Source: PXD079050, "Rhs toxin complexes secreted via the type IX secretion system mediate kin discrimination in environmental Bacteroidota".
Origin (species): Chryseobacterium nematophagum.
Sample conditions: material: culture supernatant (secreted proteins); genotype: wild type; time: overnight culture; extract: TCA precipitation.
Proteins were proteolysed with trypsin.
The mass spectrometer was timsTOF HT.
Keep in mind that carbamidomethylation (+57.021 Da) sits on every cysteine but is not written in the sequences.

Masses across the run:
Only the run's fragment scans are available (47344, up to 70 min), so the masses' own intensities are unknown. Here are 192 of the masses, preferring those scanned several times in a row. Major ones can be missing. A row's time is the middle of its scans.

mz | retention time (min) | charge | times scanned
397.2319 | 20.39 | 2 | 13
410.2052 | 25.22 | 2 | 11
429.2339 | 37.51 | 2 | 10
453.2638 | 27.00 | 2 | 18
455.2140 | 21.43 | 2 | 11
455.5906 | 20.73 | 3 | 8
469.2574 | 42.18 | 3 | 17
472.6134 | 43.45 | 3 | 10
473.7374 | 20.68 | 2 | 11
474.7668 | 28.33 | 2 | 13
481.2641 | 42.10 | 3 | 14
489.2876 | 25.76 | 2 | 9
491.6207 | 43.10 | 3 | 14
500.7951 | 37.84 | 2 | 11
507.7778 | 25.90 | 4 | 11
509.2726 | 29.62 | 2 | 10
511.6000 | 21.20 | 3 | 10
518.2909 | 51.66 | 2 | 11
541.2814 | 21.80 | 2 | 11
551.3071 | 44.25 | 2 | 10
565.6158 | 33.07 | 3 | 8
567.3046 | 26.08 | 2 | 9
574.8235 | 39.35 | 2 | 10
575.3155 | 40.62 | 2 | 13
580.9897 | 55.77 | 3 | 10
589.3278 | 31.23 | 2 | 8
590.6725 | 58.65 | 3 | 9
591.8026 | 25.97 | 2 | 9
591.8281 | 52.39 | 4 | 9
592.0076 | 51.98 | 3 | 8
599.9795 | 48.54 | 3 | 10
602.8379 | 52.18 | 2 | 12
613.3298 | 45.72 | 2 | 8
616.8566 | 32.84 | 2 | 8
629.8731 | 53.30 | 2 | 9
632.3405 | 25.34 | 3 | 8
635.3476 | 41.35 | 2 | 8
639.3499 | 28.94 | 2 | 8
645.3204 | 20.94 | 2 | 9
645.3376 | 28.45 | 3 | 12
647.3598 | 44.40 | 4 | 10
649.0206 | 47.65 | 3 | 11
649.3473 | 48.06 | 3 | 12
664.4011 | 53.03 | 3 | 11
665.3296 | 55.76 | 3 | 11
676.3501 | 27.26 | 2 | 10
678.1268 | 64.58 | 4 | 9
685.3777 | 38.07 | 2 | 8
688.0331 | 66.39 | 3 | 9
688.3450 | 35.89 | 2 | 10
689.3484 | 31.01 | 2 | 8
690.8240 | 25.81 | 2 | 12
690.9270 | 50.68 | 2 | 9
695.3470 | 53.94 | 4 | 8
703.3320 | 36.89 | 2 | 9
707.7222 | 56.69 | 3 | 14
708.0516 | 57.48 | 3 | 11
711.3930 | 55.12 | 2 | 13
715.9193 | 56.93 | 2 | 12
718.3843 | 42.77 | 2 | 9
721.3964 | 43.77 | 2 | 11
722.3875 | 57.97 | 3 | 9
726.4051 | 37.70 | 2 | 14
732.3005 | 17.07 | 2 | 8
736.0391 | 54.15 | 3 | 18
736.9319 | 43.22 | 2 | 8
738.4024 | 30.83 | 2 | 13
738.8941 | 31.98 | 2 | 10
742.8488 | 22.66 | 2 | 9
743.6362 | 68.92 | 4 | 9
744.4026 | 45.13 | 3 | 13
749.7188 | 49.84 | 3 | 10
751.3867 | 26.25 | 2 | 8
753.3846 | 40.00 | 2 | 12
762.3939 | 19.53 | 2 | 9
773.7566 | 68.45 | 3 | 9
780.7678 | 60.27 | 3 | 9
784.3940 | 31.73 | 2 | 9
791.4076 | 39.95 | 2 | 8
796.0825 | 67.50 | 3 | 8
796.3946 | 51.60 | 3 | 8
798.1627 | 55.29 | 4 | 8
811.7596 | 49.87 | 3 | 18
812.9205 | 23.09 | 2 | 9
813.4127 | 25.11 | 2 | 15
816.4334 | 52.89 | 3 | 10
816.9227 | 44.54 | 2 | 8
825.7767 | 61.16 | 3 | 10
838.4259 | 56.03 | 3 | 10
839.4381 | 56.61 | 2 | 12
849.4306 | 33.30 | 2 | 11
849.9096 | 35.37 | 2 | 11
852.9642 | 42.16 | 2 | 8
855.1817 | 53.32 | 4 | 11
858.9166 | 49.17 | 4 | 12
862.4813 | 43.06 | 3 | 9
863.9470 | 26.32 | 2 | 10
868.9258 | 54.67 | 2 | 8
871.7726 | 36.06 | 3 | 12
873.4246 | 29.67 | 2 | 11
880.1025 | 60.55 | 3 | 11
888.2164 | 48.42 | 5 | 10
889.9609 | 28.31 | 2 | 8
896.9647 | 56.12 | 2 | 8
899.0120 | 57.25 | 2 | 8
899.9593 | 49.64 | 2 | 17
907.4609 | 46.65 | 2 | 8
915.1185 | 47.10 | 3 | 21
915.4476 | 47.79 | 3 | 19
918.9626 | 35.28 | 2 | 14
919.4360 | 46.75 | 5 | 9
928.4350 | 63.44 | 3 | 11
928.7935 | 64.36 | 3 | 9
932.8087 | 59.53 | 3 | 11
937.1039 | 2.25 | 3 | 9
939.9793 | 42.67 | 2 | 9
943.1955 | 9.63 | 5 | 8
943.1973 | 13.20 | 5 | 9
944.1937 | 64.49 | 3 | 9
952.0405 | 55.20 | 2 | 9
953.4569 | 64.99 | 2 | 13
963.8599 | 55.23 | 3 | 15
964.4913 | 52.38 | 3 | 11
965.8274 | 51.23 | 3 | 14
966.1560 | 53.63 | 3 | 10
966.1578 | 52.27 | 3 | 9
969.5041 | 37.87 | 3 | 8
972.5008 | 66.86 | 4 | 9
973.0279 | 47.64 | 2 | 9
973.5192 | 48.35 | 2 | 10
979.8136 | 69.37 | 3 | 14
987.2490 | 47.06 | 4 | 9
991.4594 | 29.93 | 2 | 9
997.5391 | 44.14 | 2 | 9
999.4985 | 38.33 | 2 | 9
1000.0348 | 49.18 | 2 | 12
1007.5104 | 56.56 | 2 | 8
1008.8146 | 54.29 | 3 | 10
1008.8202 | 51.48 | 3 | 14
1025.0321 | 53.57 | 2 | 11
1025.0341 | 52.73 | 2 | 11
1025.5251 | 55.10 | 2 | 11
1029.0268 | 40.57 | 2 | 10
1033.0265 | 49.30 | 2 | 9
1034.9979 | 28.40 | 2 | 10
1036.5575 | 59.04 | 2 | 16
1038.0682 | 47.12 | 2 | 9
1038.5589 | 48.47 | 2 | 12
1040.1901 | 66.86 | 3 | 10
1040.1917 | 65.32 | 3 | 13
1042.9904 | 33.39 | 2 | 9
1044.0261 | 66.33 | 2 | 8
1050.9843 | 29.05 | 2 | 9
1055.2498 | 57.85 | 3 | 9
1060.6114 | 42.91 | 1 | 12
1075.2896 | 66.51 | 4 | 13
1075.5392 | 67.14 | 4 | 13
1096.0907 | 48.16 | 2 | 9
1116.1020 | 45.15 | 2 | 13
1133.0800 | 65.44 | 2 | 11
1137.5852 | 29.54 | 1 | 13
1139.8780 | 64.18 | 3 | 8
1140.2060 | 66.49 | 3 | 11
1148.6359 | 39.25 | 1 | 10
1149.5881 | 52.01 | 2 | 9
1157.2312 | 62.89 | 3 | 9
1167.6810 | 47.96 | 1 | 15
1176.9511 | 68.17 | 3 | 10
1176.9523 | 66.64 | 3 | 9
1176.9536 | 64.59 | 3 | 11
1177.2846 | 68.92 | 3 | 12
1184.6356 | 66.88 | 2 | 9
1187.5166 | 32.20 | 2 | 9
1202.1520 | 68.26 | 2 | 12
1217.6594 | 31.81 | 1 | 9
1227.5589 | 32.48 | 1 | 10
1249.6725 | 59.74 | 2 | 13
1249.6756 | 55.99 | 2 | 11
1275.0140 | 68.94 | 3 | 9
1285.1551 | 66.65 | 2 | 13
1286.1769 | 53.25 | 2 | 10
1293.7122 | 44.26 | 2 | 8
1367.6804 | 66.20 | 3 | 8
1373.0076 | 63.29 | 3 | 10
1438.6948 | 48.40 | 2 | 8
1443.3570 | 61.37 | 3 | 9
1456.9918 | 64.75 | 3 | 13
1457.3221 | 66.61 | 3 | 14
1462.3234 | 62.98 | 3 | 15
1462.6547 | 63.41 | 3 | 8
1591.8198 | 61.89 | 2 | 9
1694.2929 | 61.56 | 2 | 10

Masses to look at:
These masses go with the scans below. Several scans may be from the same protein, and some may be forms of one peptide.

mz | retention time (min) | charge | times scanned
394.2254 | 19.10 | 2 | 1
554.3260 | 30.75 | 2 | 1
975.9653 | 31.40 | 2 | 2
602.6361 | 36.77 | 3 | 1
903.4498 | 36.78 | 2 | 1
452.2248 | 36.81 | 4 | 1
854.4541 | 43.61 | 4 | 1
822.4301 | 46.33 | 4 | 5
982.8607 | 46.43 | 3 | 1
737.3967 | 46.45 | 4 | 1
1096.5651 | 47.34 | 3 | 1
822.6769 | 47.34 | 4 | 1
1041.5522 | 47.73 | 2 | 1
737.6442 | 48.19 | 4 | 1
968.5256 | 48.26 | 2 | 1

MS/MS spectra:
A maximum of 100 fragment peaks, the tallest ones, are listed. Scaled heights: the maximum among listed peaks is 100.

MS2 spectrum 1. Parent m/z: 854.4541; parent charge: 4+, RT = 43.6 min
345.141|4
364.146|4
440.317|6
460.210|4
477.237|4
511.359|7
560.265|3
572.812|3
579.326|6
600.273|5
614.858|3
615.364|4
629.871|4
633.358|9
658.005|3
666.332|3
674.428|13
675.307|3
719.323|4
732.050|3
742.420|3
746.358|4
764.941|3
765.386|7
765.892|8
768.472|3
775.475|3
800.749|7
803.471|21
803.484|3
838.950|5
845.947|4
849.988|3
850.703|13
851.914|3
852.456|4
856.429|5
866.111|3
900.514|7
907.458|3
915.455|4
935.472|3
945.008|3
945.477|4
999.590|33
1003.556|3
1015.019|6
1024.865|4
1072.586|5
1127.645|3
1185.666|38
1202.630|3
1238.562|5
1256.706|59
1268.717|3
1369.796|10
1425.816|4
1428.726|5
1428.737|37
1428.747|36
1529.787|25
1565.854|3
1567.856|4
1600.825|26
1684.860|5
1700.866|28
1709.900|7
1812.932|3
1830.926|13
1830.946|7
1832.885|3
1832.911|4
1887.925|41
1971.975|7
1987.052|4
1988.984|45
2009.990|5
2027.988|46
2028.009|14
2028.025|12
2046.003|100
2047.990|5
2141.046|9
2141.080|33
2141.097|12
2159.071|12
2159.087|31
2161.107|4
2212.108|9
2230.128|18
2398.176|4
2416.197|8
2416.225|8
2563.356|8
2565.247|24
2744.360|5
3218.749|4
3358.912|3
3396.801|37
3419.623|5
First choice: KVVIAYEPVWAIGTGETATPEQAQEIHAHIR (99%)
Identified fragments:
345.141: internal-GTGE
440.317: b4
477.237: internal-IAYE
511.359: b5
633.358: y5
674.428: b6
765.386: y13++
765.892: y13++ isotope
775.475: a7
803.471: b7
900.514: b8
907.458: y16-NH3++
935.472: y17-H2O++
999.590: b9
1003.556: y8
1185.666: b10
1202.630: y10
1256.706: b11
1369.796: b12
1428.737: y12
1529.787: y13
1567.856: b15-NH3
1600.825: y14
1684.860: y15-NH3
1812.932: y16-H2O
1830.926: y16
1887.925: y17
1971.975: y18-NH3
1987.052: b19
1988.984: y18
2027.988: y19-H2O
2046.003: y19
2141.080: y20-H2O
2159.087: y20
2212.108: y21-H2O
2230.128: y21
2398.176: y22-H2O
2416.197: y22

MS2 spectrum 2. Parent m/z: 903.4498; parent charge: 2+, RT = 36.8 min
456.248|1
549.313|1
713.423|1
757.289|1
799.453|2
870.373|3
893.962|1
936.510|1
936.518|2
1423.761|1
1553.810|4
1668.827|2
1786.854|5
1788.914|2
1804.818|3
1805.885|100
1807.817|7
First choice: HDENNFIHHLVQFR (90%)
Identified fragments:
549.313: y4
757.289: b6
799.453: y6
870.373: b7
936.518: y7
1553.810: y12
1668.827: y13
1805.885: parent

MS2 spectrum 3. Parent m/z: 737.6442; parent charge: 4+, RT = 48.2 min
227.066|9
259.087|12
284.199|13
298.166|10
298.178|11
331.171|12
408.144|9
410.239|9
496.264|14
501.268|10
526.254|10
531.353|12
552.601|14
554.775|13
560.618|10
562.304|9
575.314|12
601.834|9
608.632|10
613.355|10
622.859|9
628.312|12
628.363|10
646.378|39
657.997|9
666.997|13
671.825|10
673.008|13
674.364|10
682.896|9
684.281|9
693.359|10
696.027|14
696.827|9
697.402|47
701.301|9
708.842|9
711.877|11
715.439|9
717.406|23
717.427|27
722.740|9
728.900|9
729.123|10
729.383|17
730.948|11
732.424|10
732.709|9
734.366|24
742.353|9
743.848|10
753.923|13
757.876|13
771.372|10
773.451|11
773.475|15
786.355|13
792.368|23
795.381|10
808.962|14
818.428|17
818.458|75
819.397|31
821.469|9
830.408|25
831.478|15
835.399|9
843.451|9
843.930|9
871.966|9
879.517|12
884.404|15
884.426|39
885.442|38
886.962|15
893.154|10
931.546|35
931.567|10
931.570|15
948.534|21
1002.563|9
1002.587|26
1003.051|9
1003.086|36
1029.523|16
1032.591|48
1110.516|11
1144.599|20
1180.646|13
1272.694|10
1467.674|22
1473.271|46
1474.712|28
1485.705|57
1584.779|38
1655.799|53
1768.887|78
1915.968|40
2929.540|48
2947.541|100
First choice: SGQHFEVVKN(+0.98)QTEVALFTLTAEEIKK (40%) / SGQHFEVVKNQ(+0.98)TEVALFTLTAEEIKK (35%) / SGQ(+0.98)HFEVVKNQTEVALFTLTAEEIKK (10%)
Identified fragments for the leading candidate:
284.199: internal-VAL
552.601: b15+++
628.312: b11++
628.363: y5-H2O
646.378: y5
673.008: b18+++
717.406: y6
818.458: y7
819.397: b15-H2O++
884.426: b8
931.546: y8
1032.591: y9
1110.516: b10-NH3
1467.674: b13-H2O
1485.705: b13
1584.779: b14
1655.799: b15
1768.887: b16
1915.968: b17
2947.541: parent

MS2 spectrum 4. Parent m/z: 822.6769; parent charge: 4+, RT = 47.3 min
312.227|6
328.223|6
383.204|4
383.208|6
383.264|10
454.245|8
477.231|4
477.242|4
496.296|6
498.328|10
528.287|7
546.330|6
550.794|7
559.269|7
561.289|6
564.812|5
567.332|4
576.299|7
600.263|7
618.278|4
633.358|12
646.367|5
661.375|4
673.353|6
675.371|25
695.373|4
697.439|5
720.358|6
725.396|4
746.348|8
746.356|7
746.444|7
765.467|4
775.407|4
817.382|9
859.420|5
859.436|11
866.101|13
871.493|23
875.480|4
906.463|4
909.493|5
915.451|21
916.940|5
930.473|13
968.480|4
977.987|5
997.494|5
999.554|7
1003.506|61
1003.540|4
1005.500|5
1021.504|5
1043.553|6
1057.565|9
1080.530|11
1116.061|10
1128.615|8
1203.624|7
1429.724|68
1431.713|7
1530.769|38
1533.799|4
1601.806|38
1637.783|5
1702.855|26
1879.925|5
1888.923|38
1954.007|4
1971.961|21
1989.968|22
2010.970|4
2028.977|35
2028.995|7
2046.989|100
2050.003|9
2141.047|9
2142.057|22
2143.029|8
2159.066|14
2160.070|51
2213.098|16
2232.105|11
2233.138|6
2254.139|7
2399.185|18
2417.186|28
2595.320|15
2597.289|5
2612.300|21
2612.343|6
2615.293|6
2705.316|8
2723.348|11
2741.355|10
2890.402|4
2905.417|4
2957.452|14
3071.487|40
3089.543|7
First choice: VVIAYEPVWAIGTGETATPEQ(+0.98)AQEIHAHIR (90%) / VVIAYEPVWAIGTGETATPEQAQ(+0.98)EIHAHIR (10%)
Identified fragments for the leading candidate:
312.227: b3
383.208: internal-PVW
383.264: b4
454.245: internal-PVWA
477.242: y12+++
496.296: y4
546.330: b5
567.332: internal-PVWAI
633.358: y5
675.371: b6
746.444: y6
871.493: b8
875.480: y7
1003.540: y8
1057.565: b9
1080.530: y20++
1116.061: y21++
1128.615: b10
1203.624: y10
1429.724: y12
1530.769: y13
1601.806: y14
1702.855: y15
1888.923: y17
1971.961: y18-H2O
1989.968: y18
2028.977: y19-H2O
2046.989: y19
2142.057: y20-H2O
2143.029: y20-NH3
2160.070: y20
2213.098: y21-H2O
2399.185: y22-H2O
2417.186: y22
2595.320: y24-H2O
2905.417: y26
3089.543: y28

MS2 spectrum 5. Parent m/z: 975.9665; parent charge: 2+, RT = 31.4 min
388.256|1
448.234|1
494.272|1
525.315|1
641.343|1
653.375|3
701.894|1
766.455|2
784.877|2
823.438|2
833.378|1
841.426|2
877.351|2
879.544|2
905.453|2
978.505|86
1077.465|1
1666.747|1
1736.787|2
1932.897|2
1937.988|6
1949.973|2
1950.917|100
First choice: TLAHAFKDNNFEDCIR (90%)
Identified fragments:
448.234: y3
494.272: b5
641.343: b6
833.378: y13++
1736.787: y14
1950.917: parent

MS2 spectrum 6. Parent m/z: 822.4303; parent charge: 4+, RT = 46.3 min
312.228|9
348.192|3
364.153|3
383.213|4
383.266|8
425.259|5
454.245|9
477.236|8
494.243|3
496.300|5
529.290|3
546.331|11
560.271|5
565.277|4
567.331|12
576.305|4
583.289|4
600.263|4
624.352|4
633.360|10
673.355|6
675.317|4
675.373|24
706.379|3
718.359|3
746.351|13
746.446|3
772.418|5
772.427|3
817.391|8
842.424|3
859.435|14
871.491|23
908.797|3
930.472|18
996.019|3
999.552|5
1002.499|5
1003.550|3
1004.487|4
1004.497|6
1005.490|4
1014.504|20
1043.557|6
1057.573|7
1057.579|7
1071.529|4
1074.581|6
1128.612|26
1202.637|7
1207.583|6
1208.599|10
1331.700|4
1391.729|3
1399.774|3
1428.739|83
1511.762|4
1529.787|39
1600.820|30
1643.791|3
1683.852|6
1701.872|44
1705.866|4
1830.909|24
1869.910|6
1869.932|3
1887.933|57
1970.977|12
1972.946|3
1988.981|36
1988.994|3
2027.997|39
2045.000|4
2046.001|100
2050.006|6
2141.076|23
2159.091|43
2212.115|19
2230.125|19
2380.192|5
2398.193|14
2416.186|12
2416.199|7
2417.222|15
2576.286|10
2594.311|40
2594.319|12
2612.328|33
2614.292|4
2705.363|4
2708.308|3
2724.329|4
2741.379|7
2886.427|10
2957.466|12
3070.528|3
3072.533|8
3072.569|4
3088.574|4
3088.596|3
Relative to scan 4, the neutral mass is about 0.99 Da lighter. Shared peaks include scan 4's b6, b8, b9, b10, y4, y5, y6 and y8. Shifted by that mass: that scan's y10 to 1202.637, y12 to 1428.739, y13 to 1529.787, y14 to 1600.820, y15 to 1701.872.
First choice: VVIAYEPVWAIGTGETATPEQAQEIHAHIR (99%)
Identified fragments:
312.228: b3
348.192: internal-IAY
364.153: internal-AYE
383.266: b4
425.259: y3
454.245: internal-PVWA
477.236: internal-IAYE
496.300: y4
546.331: b5
567.331: internal-PVWAI
624.352: internal-PVWAIG
633.360: y5
675.373: b6
746.446: y6
772.427: b7
871.491: b8
1003.550: y8
1014.504: y19-H2O++
1057.573: b9
1071.529: y20-NH3++
1074.581: y9
1128.612: b10
1202.637: y10
1208.599: y22++
1399.774: b13
1428.739: y12
1511.762: y13-H2O
1529.787: y13
1600.820: y14
1683.852: y15-H2O
1701.872: y15
1830.909: y16
1869.910: y17-H2O
1887.933: y17
1970.977: y18-H2O
1988.981: y18
2027.997: y19-H2O
2046.001: y19
2141.076: y20-H2O
2159.091: y20
2212.115: y21-H2O
2230.125: y21
2398.193: y22-H2O
2416.199: y22
2417.222: y22 isotope
2594.311: y24-H2O
2612.328: y24
2724.329: y25-NH3
2741.379: y25
2886.427: y26-H2O
2957.466: y27-H2O
3070.528: y28-H2O
3088.574: y28

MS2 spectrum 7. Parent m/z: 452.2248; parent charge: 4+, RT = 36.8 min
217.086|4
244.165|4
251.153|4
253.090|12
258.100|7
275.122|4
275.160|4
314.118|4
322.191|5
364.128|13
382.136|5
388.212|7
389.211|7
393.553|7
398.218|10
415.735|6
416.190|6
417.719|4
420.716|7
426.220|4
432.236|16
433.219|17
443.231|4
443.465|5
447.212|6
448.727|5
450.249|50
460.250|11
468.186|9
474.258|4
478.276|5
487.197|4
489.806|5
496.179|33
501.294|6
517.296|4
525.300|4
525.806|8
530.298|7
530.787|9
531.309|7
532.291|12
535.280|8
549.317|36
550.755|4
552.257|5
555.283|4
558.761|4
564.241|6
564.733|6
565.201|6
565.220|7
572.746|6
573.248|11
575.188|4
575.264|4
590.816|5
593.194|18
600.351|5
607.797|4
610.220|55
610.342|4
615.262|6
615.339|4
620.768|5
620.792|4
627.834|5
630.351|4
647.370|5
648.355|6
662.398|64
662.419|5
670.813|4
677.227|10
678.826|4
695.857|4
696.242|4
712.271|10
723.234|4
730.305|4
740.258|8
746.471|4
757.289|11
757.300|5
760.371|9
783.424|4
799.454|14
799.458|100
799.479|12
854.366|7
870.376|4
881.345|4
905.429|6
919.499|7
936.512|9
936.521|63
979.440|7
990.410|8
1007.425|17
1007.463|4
The same neutral mass as scan 2, at another charge and at about the same time. Recurring here: that scan's b6, b7, y4, y6 and y7.
First choice: HDENNFIHHLVQFR (99%)
Identified fragments:
253.090: b2
275.160: y4++
322.191: y2
364.128: b3-H2O
382.136: b3
398.218: internal-FIH
432.236: y3-H2O
433.219: y3-NH3
450.249: y3
460.250: y7-NH3++
468.186: a4
478.276: internal-HLVQ
496.179: b4
501.294: internal-IHHL
525.300: y8++
532.291: y4-NH3
535.280: internal-FIHH
549.317: y4
564.241: b9-NH3++
572.746: b9++
593.194: b5-NH3
610.220: b5
620.768: b10-NH3++
662.398: y5
678.826: b11++
740.258: b6-NH3
757.289: b6
799.458: y6
870.376: b7
919.499: y7-NH3
936.512: y7
979.440: a8
990.410: b8-NH3
1007.425: b8

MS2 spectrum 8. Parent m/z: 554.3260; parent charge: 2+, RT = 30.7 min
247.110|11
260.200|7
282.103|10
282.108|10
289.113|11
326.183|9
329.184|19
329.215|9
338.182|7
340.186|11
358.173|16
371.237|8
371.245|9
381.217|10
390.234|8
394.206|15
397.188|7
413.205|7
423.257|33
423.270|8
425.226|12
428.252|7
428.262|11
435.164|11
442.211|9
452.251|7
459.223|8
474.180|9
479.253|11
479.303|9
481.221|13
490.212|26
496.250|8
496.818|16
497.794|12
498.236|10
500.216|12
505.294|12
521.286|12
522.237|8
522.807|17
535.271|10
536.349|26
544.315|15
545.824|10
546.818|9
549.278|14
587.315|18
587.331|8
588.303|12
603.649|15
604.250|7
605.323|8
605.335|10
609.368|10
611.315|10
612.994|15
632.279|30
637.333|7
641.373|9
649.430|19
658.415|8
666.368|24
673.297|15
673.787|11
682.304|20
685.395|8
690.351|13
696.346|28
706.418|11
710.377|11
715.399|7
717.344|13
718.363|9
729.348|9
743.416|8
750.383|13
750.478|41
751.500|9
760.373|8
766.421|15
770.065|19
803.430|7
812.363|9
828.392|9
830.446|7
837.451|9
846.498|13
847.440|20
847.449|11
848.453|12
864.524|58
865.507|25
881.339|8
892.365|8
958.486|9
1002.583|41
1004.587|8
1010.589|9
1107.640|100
First choice: DKNTILYIK (99%)
Identified fragments:
260.200: y2
358.173: b3
423.257: y3
459.223: b4
496.818: y8++
536.349: y4
545.824: parent-NH3++
649.430: y5
685.395: b6
750.478: y6
830.446: b7-H2O
846.498: y7-H2O
848.453: b7
864.524: y7
1107.640: parent

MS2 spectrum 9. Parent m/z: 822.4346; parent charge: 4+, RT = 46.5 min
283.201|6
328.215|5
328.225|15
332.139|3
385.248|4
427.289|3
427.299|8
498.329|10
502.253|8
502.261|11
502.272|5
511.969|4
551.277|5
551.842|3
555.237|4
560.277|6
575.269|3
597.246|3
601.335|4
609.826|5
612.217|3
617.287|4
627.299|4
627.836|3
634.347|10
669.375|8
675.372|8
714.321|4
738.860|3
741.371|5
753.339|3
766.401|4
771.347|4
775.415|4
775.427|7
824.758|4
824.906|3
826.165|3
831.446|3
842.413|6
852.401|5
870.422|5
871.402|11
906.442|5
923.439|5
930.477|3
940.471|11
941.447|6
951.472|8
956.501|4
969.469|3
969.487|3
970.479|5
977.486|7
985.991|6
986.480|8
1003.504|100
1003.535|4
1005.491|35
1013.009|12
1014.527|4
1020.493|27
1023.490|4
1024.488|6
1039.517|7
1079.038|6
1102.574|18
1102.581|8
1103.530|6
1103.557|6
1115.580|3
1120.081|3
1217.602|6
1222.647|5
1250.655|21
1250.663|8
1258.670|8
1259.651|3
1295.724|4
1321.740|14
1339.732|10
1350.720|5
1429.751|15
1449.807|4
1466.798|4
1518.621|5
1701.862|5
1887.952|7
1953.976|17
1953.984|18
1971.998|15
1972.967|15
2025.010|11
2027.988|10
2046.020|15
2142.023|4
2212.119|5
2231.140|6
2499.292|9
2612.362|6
The same precursor as scan 6 and at about the same time. The peaks in common include that scan's b6, y8, y15, y17, y19 and y24.
First choice: VVIAYEPVWAIGTGETATPEQAQEIHAHIR (60%)
Identified fragments:
502.272: y8++
675.372: b6
985.991: y18-H2O++
986.480: y18-NH3++
1003.535: y8
1023.490: y19++
1115.580: y21++
1701.862: y15
1887.952: y17
2027.988: y19-H2O
2046.020: y19
2142.023: y20-NH3
2212.119: y21-H2O
2612.362: y24

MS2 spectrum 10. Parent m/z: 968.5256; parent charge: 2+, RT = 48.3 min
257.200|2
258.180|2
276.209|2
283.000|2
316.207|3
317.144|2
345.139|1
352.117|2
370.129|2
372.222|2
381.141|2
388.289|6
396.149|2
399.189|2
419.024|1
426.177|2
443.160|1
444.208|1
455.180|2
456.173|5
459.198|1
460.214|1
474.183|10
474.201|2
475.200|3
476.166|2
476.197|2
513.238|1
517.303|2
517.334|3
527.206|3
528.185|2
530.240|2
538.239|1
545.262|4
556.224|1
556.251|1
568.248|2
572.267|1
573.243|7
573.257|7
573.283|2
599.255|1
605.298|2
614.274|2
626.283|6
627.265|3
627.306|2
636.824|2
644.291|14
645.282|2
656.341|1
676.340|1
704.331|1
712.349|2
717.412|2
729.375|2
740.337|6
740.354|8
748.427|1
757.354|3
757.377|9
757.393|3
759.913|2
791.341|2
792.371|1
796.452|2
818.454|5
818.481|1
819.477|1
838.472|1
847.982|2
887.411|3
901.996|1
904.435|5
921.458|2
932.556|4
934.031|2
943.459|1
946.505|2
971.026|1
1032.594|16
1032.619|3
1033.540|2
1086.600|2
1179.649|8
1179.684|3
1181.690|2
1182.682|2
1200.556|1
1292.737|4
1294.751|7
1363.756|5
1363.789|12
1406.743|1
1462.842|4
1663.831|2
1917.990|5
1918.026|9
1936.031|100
First choice: NQ(+0.98)TEVALFTLTAEEIKK (80%) / N(+0.98)QTEVALFTLTAEEIKK (15%)
Identified fragments for the leading candidate:
258.180: y2-NH3
317.144: a3
345.139: b3
388.289: y3
456.173: b4-H2O
474.183: b4
517.334: y4
556.224: b5-NH3
573.257: b5
626.283: b6-H2O
627.265: b6-NH3
644.291: b6
717.412: y6
729.375: a7
740.354: b7-NH3
757.377: b7
796.452: y14++
818.454: y7
838.472: y15-NH3++
887.411: b8-NH3
904.435: b8
1032.594: y9
1179.649: y10
1292.737: y11
1363.789: y12
1462.842: y13
1936.031: parent

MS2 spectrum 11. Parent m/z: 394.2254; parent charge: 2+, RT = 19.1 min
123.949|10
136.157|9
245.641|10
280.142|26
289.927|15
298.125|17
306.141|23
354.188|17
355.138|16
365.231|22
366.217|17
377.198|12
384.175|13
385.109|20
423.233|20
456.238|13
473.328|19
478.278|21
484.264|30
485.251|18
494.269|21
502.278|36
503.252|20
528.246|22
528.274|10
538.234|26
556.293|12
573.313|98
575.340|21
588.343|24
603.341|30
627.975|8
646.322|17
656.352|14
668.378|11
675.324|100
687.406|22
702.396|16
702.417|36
First choice: TLAHAFK (95%)
Identified fragments:
280.142: internal-AHA
423.233: b4
484.264: y4-H2O
485.251: y4-NH3
494.269: b5
502.278: y4
556.293: y5-NH3
573.313: y5

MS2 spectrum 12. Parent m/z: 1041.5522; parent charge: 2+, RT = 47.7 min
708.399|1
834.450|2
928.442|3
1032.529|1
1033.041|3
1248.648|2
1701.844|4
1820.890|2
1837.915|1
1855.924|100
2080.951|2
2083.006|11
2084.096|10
First choice: IIPGPGNANPNTLDEFIATK (60%)
Identified fragments:
708.399: y6
834.450: b9
1033.041: parent-NH3++
1248.648: y11
1701.844: y16
1837.915: y18-H2O
1855.924: y18

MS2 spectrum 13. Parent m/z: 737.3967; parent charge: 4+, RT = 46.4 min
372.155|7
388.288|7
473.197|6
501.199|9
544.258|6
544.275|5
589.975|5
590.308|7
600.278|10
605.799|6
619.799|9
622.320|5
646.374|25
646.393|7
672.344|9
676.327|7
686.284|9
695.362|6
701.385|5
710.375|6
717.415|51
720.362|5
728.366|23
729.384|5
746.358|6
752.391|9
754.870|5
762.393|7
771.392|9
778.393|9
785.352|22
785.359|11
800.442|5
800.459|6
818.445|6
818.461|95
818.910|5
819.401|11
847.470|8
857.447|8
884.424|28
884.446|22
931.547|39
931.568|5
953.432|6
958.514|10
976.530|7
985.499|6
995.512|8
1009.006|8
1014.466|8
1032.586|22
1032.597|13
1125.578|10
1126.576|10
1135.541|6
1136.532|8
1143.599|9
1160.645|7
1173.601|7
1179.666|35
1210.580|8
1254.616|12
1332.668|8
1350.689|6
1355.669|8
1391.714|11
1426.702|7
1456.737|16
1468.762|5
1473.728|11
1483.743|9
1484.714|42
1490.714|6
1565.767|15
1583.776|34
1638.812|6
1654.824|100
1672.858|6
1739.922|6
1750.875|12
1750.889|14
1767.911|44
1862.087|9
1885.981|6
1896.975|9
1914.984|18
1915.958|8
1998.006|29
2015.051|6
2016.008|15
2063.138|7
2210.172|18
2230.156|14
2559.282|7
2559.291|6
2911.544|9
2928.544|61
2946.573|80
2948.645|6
First choice: SGQHFEVVKNQTEVALFTLTAEEIKK (99%)
Identified fragments:
388.288: y3
473.197: internal-NQTE
589.975: b16+++
590.308: b16+++ isotope
646.374: y5
686.284: b6
701.385: y24++++
710.375: b19+++
717.415: y6
785.359: b7
800.459: y7-H2O
818.461: y7
818.910: b15-H2O++
819.401: b15-NH3++
884.424: b8
884.446: b16++
931.547: y8
995.512: b9-NH3
1032.597: y9
1126.576: b10
1179.666: y10
1254.616: b11
1355.669: b12
1391.714: b25-H2O++
1484.714: b13
1565.767: b14-H2O
1583.776: b14
1654.824: b15
1750.875: b16-NH3
1767.911: b16
1896.975: b17-H2O
1914.984: b17
1998.006: b18-H2O
2016.008: b18
2063.138: y18
2230.156: b20
2559.282: b23
2946.573: parent

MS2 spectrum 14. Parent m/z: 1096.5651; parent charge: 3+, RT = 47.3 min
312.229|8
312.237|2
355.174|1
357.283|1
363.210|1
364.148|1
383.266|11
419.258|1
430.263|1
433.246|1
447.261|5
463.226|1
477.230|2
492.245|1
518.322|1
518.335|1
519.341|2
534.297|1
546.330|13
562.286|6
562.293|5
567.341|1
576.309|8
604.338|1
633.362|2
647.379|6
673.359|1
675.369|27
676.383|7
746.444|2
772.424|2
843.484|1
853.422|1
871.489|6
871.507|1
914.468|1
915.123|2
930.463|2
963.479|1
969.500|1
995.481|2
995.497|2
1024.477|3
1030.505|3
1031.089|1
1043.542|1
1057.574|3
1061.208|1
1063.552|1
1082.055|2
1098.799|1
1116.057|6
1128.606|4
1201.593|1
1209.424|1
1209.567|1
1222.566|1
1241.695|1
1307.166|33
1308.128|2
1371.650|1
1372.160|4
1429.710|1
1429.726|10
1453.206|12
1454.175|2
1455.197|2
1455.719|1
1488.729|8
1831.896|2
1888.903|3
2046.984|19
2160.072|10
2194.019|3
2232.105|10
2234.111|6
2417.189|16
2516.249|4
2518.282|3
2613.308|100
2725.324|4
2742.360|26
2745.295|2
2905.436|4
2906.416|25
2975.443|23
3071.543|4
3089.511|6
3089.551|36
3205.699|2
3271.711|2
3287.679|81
The same neutral mass as scan 4, at another charge and at about the same time. A modification may sit on another residue here, which would move the fragments between the two sites. The peaks in common include scan 4's y12, y17, y19, y20, y21++, y22, y26 and y28.
First choice: VVIAYEPVWAIGTGETATPEQAQ(+0.98)EIHAHIR (50%) / VVIAYEPVWAIGTGETATPEQ(+0.98)AQEIHAHIR (45%)
Identified fragments for the leading candidate:
312.229: b3
364.148: internal-AYE
383.266: b4
447.261: internal-VIAY
518.335: a5
546.330: b5
633.362: y5
647.379: a6
675.369: b6
746.444: y6
772.424: b7
871.489: b8
995.481: y18++
1057.574: b9
1116.057: y21++
1128.606: b10
1241.695: b11
1307.166: y24++
1429.726: y12
1453.206: y26++
1488.729: y27++
1831.896: y16
1888.903: y17
2046.984: y19
2160.072: y20
2417.189: y22
2516.249: y23
2613.308: y24
2725.324: y25-NH3
2742.360: y25
2905.436: y26
3071.543: y28-H2O
3089.551: y28
3287.679: parent

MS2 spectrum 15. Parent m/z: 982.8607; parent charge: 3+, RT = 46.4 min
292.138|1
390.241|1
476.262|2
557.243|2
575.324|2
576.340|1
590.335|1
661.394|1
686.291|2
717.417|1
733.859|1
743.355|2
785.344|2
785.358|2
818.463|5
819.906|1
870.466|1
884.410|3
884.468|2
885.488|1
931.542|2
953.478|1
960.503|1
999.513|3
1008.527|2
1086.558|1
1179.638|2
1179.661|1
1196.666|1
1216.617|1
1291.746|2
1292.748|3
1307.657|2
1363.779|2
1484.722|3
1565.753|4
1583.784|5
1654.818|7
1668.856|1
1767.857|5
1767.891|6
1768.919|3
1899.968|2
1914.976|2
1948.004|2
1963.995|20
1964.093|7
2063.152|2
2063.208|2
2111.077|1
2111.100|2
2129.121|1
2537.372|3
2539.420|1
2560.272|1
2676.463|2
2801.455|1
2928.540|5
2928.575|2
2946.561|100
Same neutral mass as scan 13, at another charge and at about the same time. The peaks in common include scan 13's b15, b16, b17, y6, y7, y8, y10 and y18.
First choice: SGQHFEVVKNQTEVALFTLTAEEIKK (99%)
Identified fragments:
557.243: b5
590.335: y10++
686.291: b6
717.417: y6
733.859: b13-H2O++
785.358: b7
818.463: y7
884.410: b8
884.468: b16++
931.542: y8
999.513: b18-H2O++
1008.527: b18++
1179.661: y10
1292.748: y11
1363.779: y12
1484.722: b13
1565.753: b14-H2O
1583.784: b14
1654.818: b15
1767.891: b16
1914.976: b17
2063.152: y18
2111.100: b19-H2O
2129.121: b19
2537.372: y22
2946.561: parent

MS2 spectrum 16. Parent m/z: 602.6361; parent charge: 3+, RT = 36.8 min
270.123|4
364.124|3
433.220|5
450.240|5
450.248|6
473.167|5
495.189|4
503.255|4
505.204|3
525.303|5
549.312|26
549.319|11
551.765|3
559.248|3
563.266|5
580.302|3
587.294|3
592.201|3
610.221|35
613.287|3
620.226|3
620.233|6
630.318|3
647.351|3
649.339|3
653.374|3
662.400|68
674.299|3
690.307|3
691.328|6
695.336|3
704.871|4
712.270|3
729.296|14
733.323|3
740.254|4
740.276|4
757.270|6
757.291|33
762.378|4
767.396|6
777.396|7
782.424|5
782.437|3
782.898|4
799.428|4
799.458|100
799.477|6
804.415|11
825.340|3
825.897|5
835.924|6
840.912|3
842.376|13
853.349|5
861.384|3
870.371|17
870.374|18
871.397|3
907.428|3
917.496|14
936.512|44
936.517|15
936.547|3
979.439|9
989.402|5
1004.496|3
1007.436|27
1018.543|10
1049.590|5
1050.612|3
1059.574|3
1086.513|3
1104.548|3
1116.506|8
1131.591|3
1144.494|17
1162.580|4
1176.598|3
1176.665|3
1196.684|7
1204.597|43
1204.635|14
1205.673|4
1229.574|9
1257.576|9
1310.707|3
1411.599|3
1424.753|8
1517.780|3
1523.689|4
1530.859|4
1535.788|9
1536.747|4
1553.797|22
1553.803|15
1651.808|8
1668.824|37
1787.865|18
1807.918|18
Same neutral mass as scan 2, at another charge and at about the same time. Recurring here: scan 2's b6, b7, y4, y6, y7, y12 and y13.
First choice: HDENNFIHHLVQFR (99%)
Identified fragments:
364.124: b3-H2O
433.220: y3-NH3
450.248: y3
505.204: internal-ENNF
525.303: y8++
549.312: y4
610.221: b5
647.351: y10-NH3++
662.400: y5
729.296: a6
740.254: b6-NH3
757.291: b6
777.396: y12++
782.437: y6-NH3
799.458: y6
842.376: a7
853.349: b7-NH3
870.374: b7
936.517: y7
979.439: a8
1007.436: b8
1049.590: y8
1144.494: b9
1229.574: a10
1257.576: b10
1310.707: y10
1424.753: y11
1535.788: y12-H2O
1553.797: y12
1651.808: y13-NH3
1668.824: y13

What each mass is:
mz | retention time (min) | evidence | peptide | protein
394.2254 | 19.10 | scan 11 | TLAHAFK | DUF4919 domain-containing protein (A0A3M7LFJ0)
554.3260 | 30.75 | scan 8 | DKNTILYIK | DUF4919 domain-containing protein (A0A3M7LFJ0)
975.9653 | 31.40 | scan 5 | TLAHAFKDNNFEDCIR | DUF4919 domain-containing protein (A0A3M7LFJ0)
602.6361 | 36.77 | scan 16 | HDENNFIHHLVQFR | DUF4919 domain-containing protein (A0A3M7LFJ0)
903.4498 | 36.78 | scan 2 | HDENNFIHHLVQFR | DUF4919 domain-containing protein (A0A3M7LFJ0)
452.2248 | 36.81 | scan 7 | HDENNFIHHLVQFR | DUF4919 domain-containing protein (A0A3M7LFJ0)
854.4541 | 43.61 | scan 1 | KVVIAYEPVWAIGTGETATPEQAQEIHAHIR | tpiA
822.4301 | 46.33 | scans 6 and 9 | VVIAYEPVWAIGTGETATPEQAQEIHAHIR | tpiA
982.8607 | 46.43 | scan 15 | SGQHFEVVKNQTEVALFTLTAEEIKK | tpiA
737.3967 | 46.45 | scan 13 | SGQHFEVVKNQTEVALFTLTAEEIKK | tpiA
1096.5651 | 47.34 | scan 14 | VVIAYEPVWAIGTGETATPEQAQ(+0.98)EIHAHIR (site uncertain) | tpiA
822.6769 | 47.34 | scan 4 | VVIAYEPVWAIGTGETATPEQ(+0.98)AQEIHAHIR (site uncertain) | tpiA
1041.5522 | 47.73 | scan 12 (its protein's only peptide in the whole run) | IIPGPGNANPNTLDEFIATK (uncertain) | menD, if the peptide is right (rests on one peptide)
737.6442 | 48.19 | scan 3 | SGQHFEVVKN(+0.98)QTEVALFTLTAEEIKK (site uncertain) | tpiA
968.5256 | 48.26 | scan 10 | NQ(+0.98)TEVALFTLTAEEIKK (site uncertain) | tpiA

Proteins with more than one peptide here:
- Scans 1, 3, 4, 6, 10, 13, 14 and 15: 4 peptides of Triosephosphate isomerase (tpiA, A0A3M7L7U7). These scans cover residues 137-192 of its 252 residues. Scan 9 may belong here too.
- Scans 2, 5, 7, 8, 11 and 16: 4 peptides of DUF4919 domain-containing protein (D1632_02610, A0A3M7LFJ0). These scans cover residues 83-98, 125-138 and 197-205 of its 211 residues.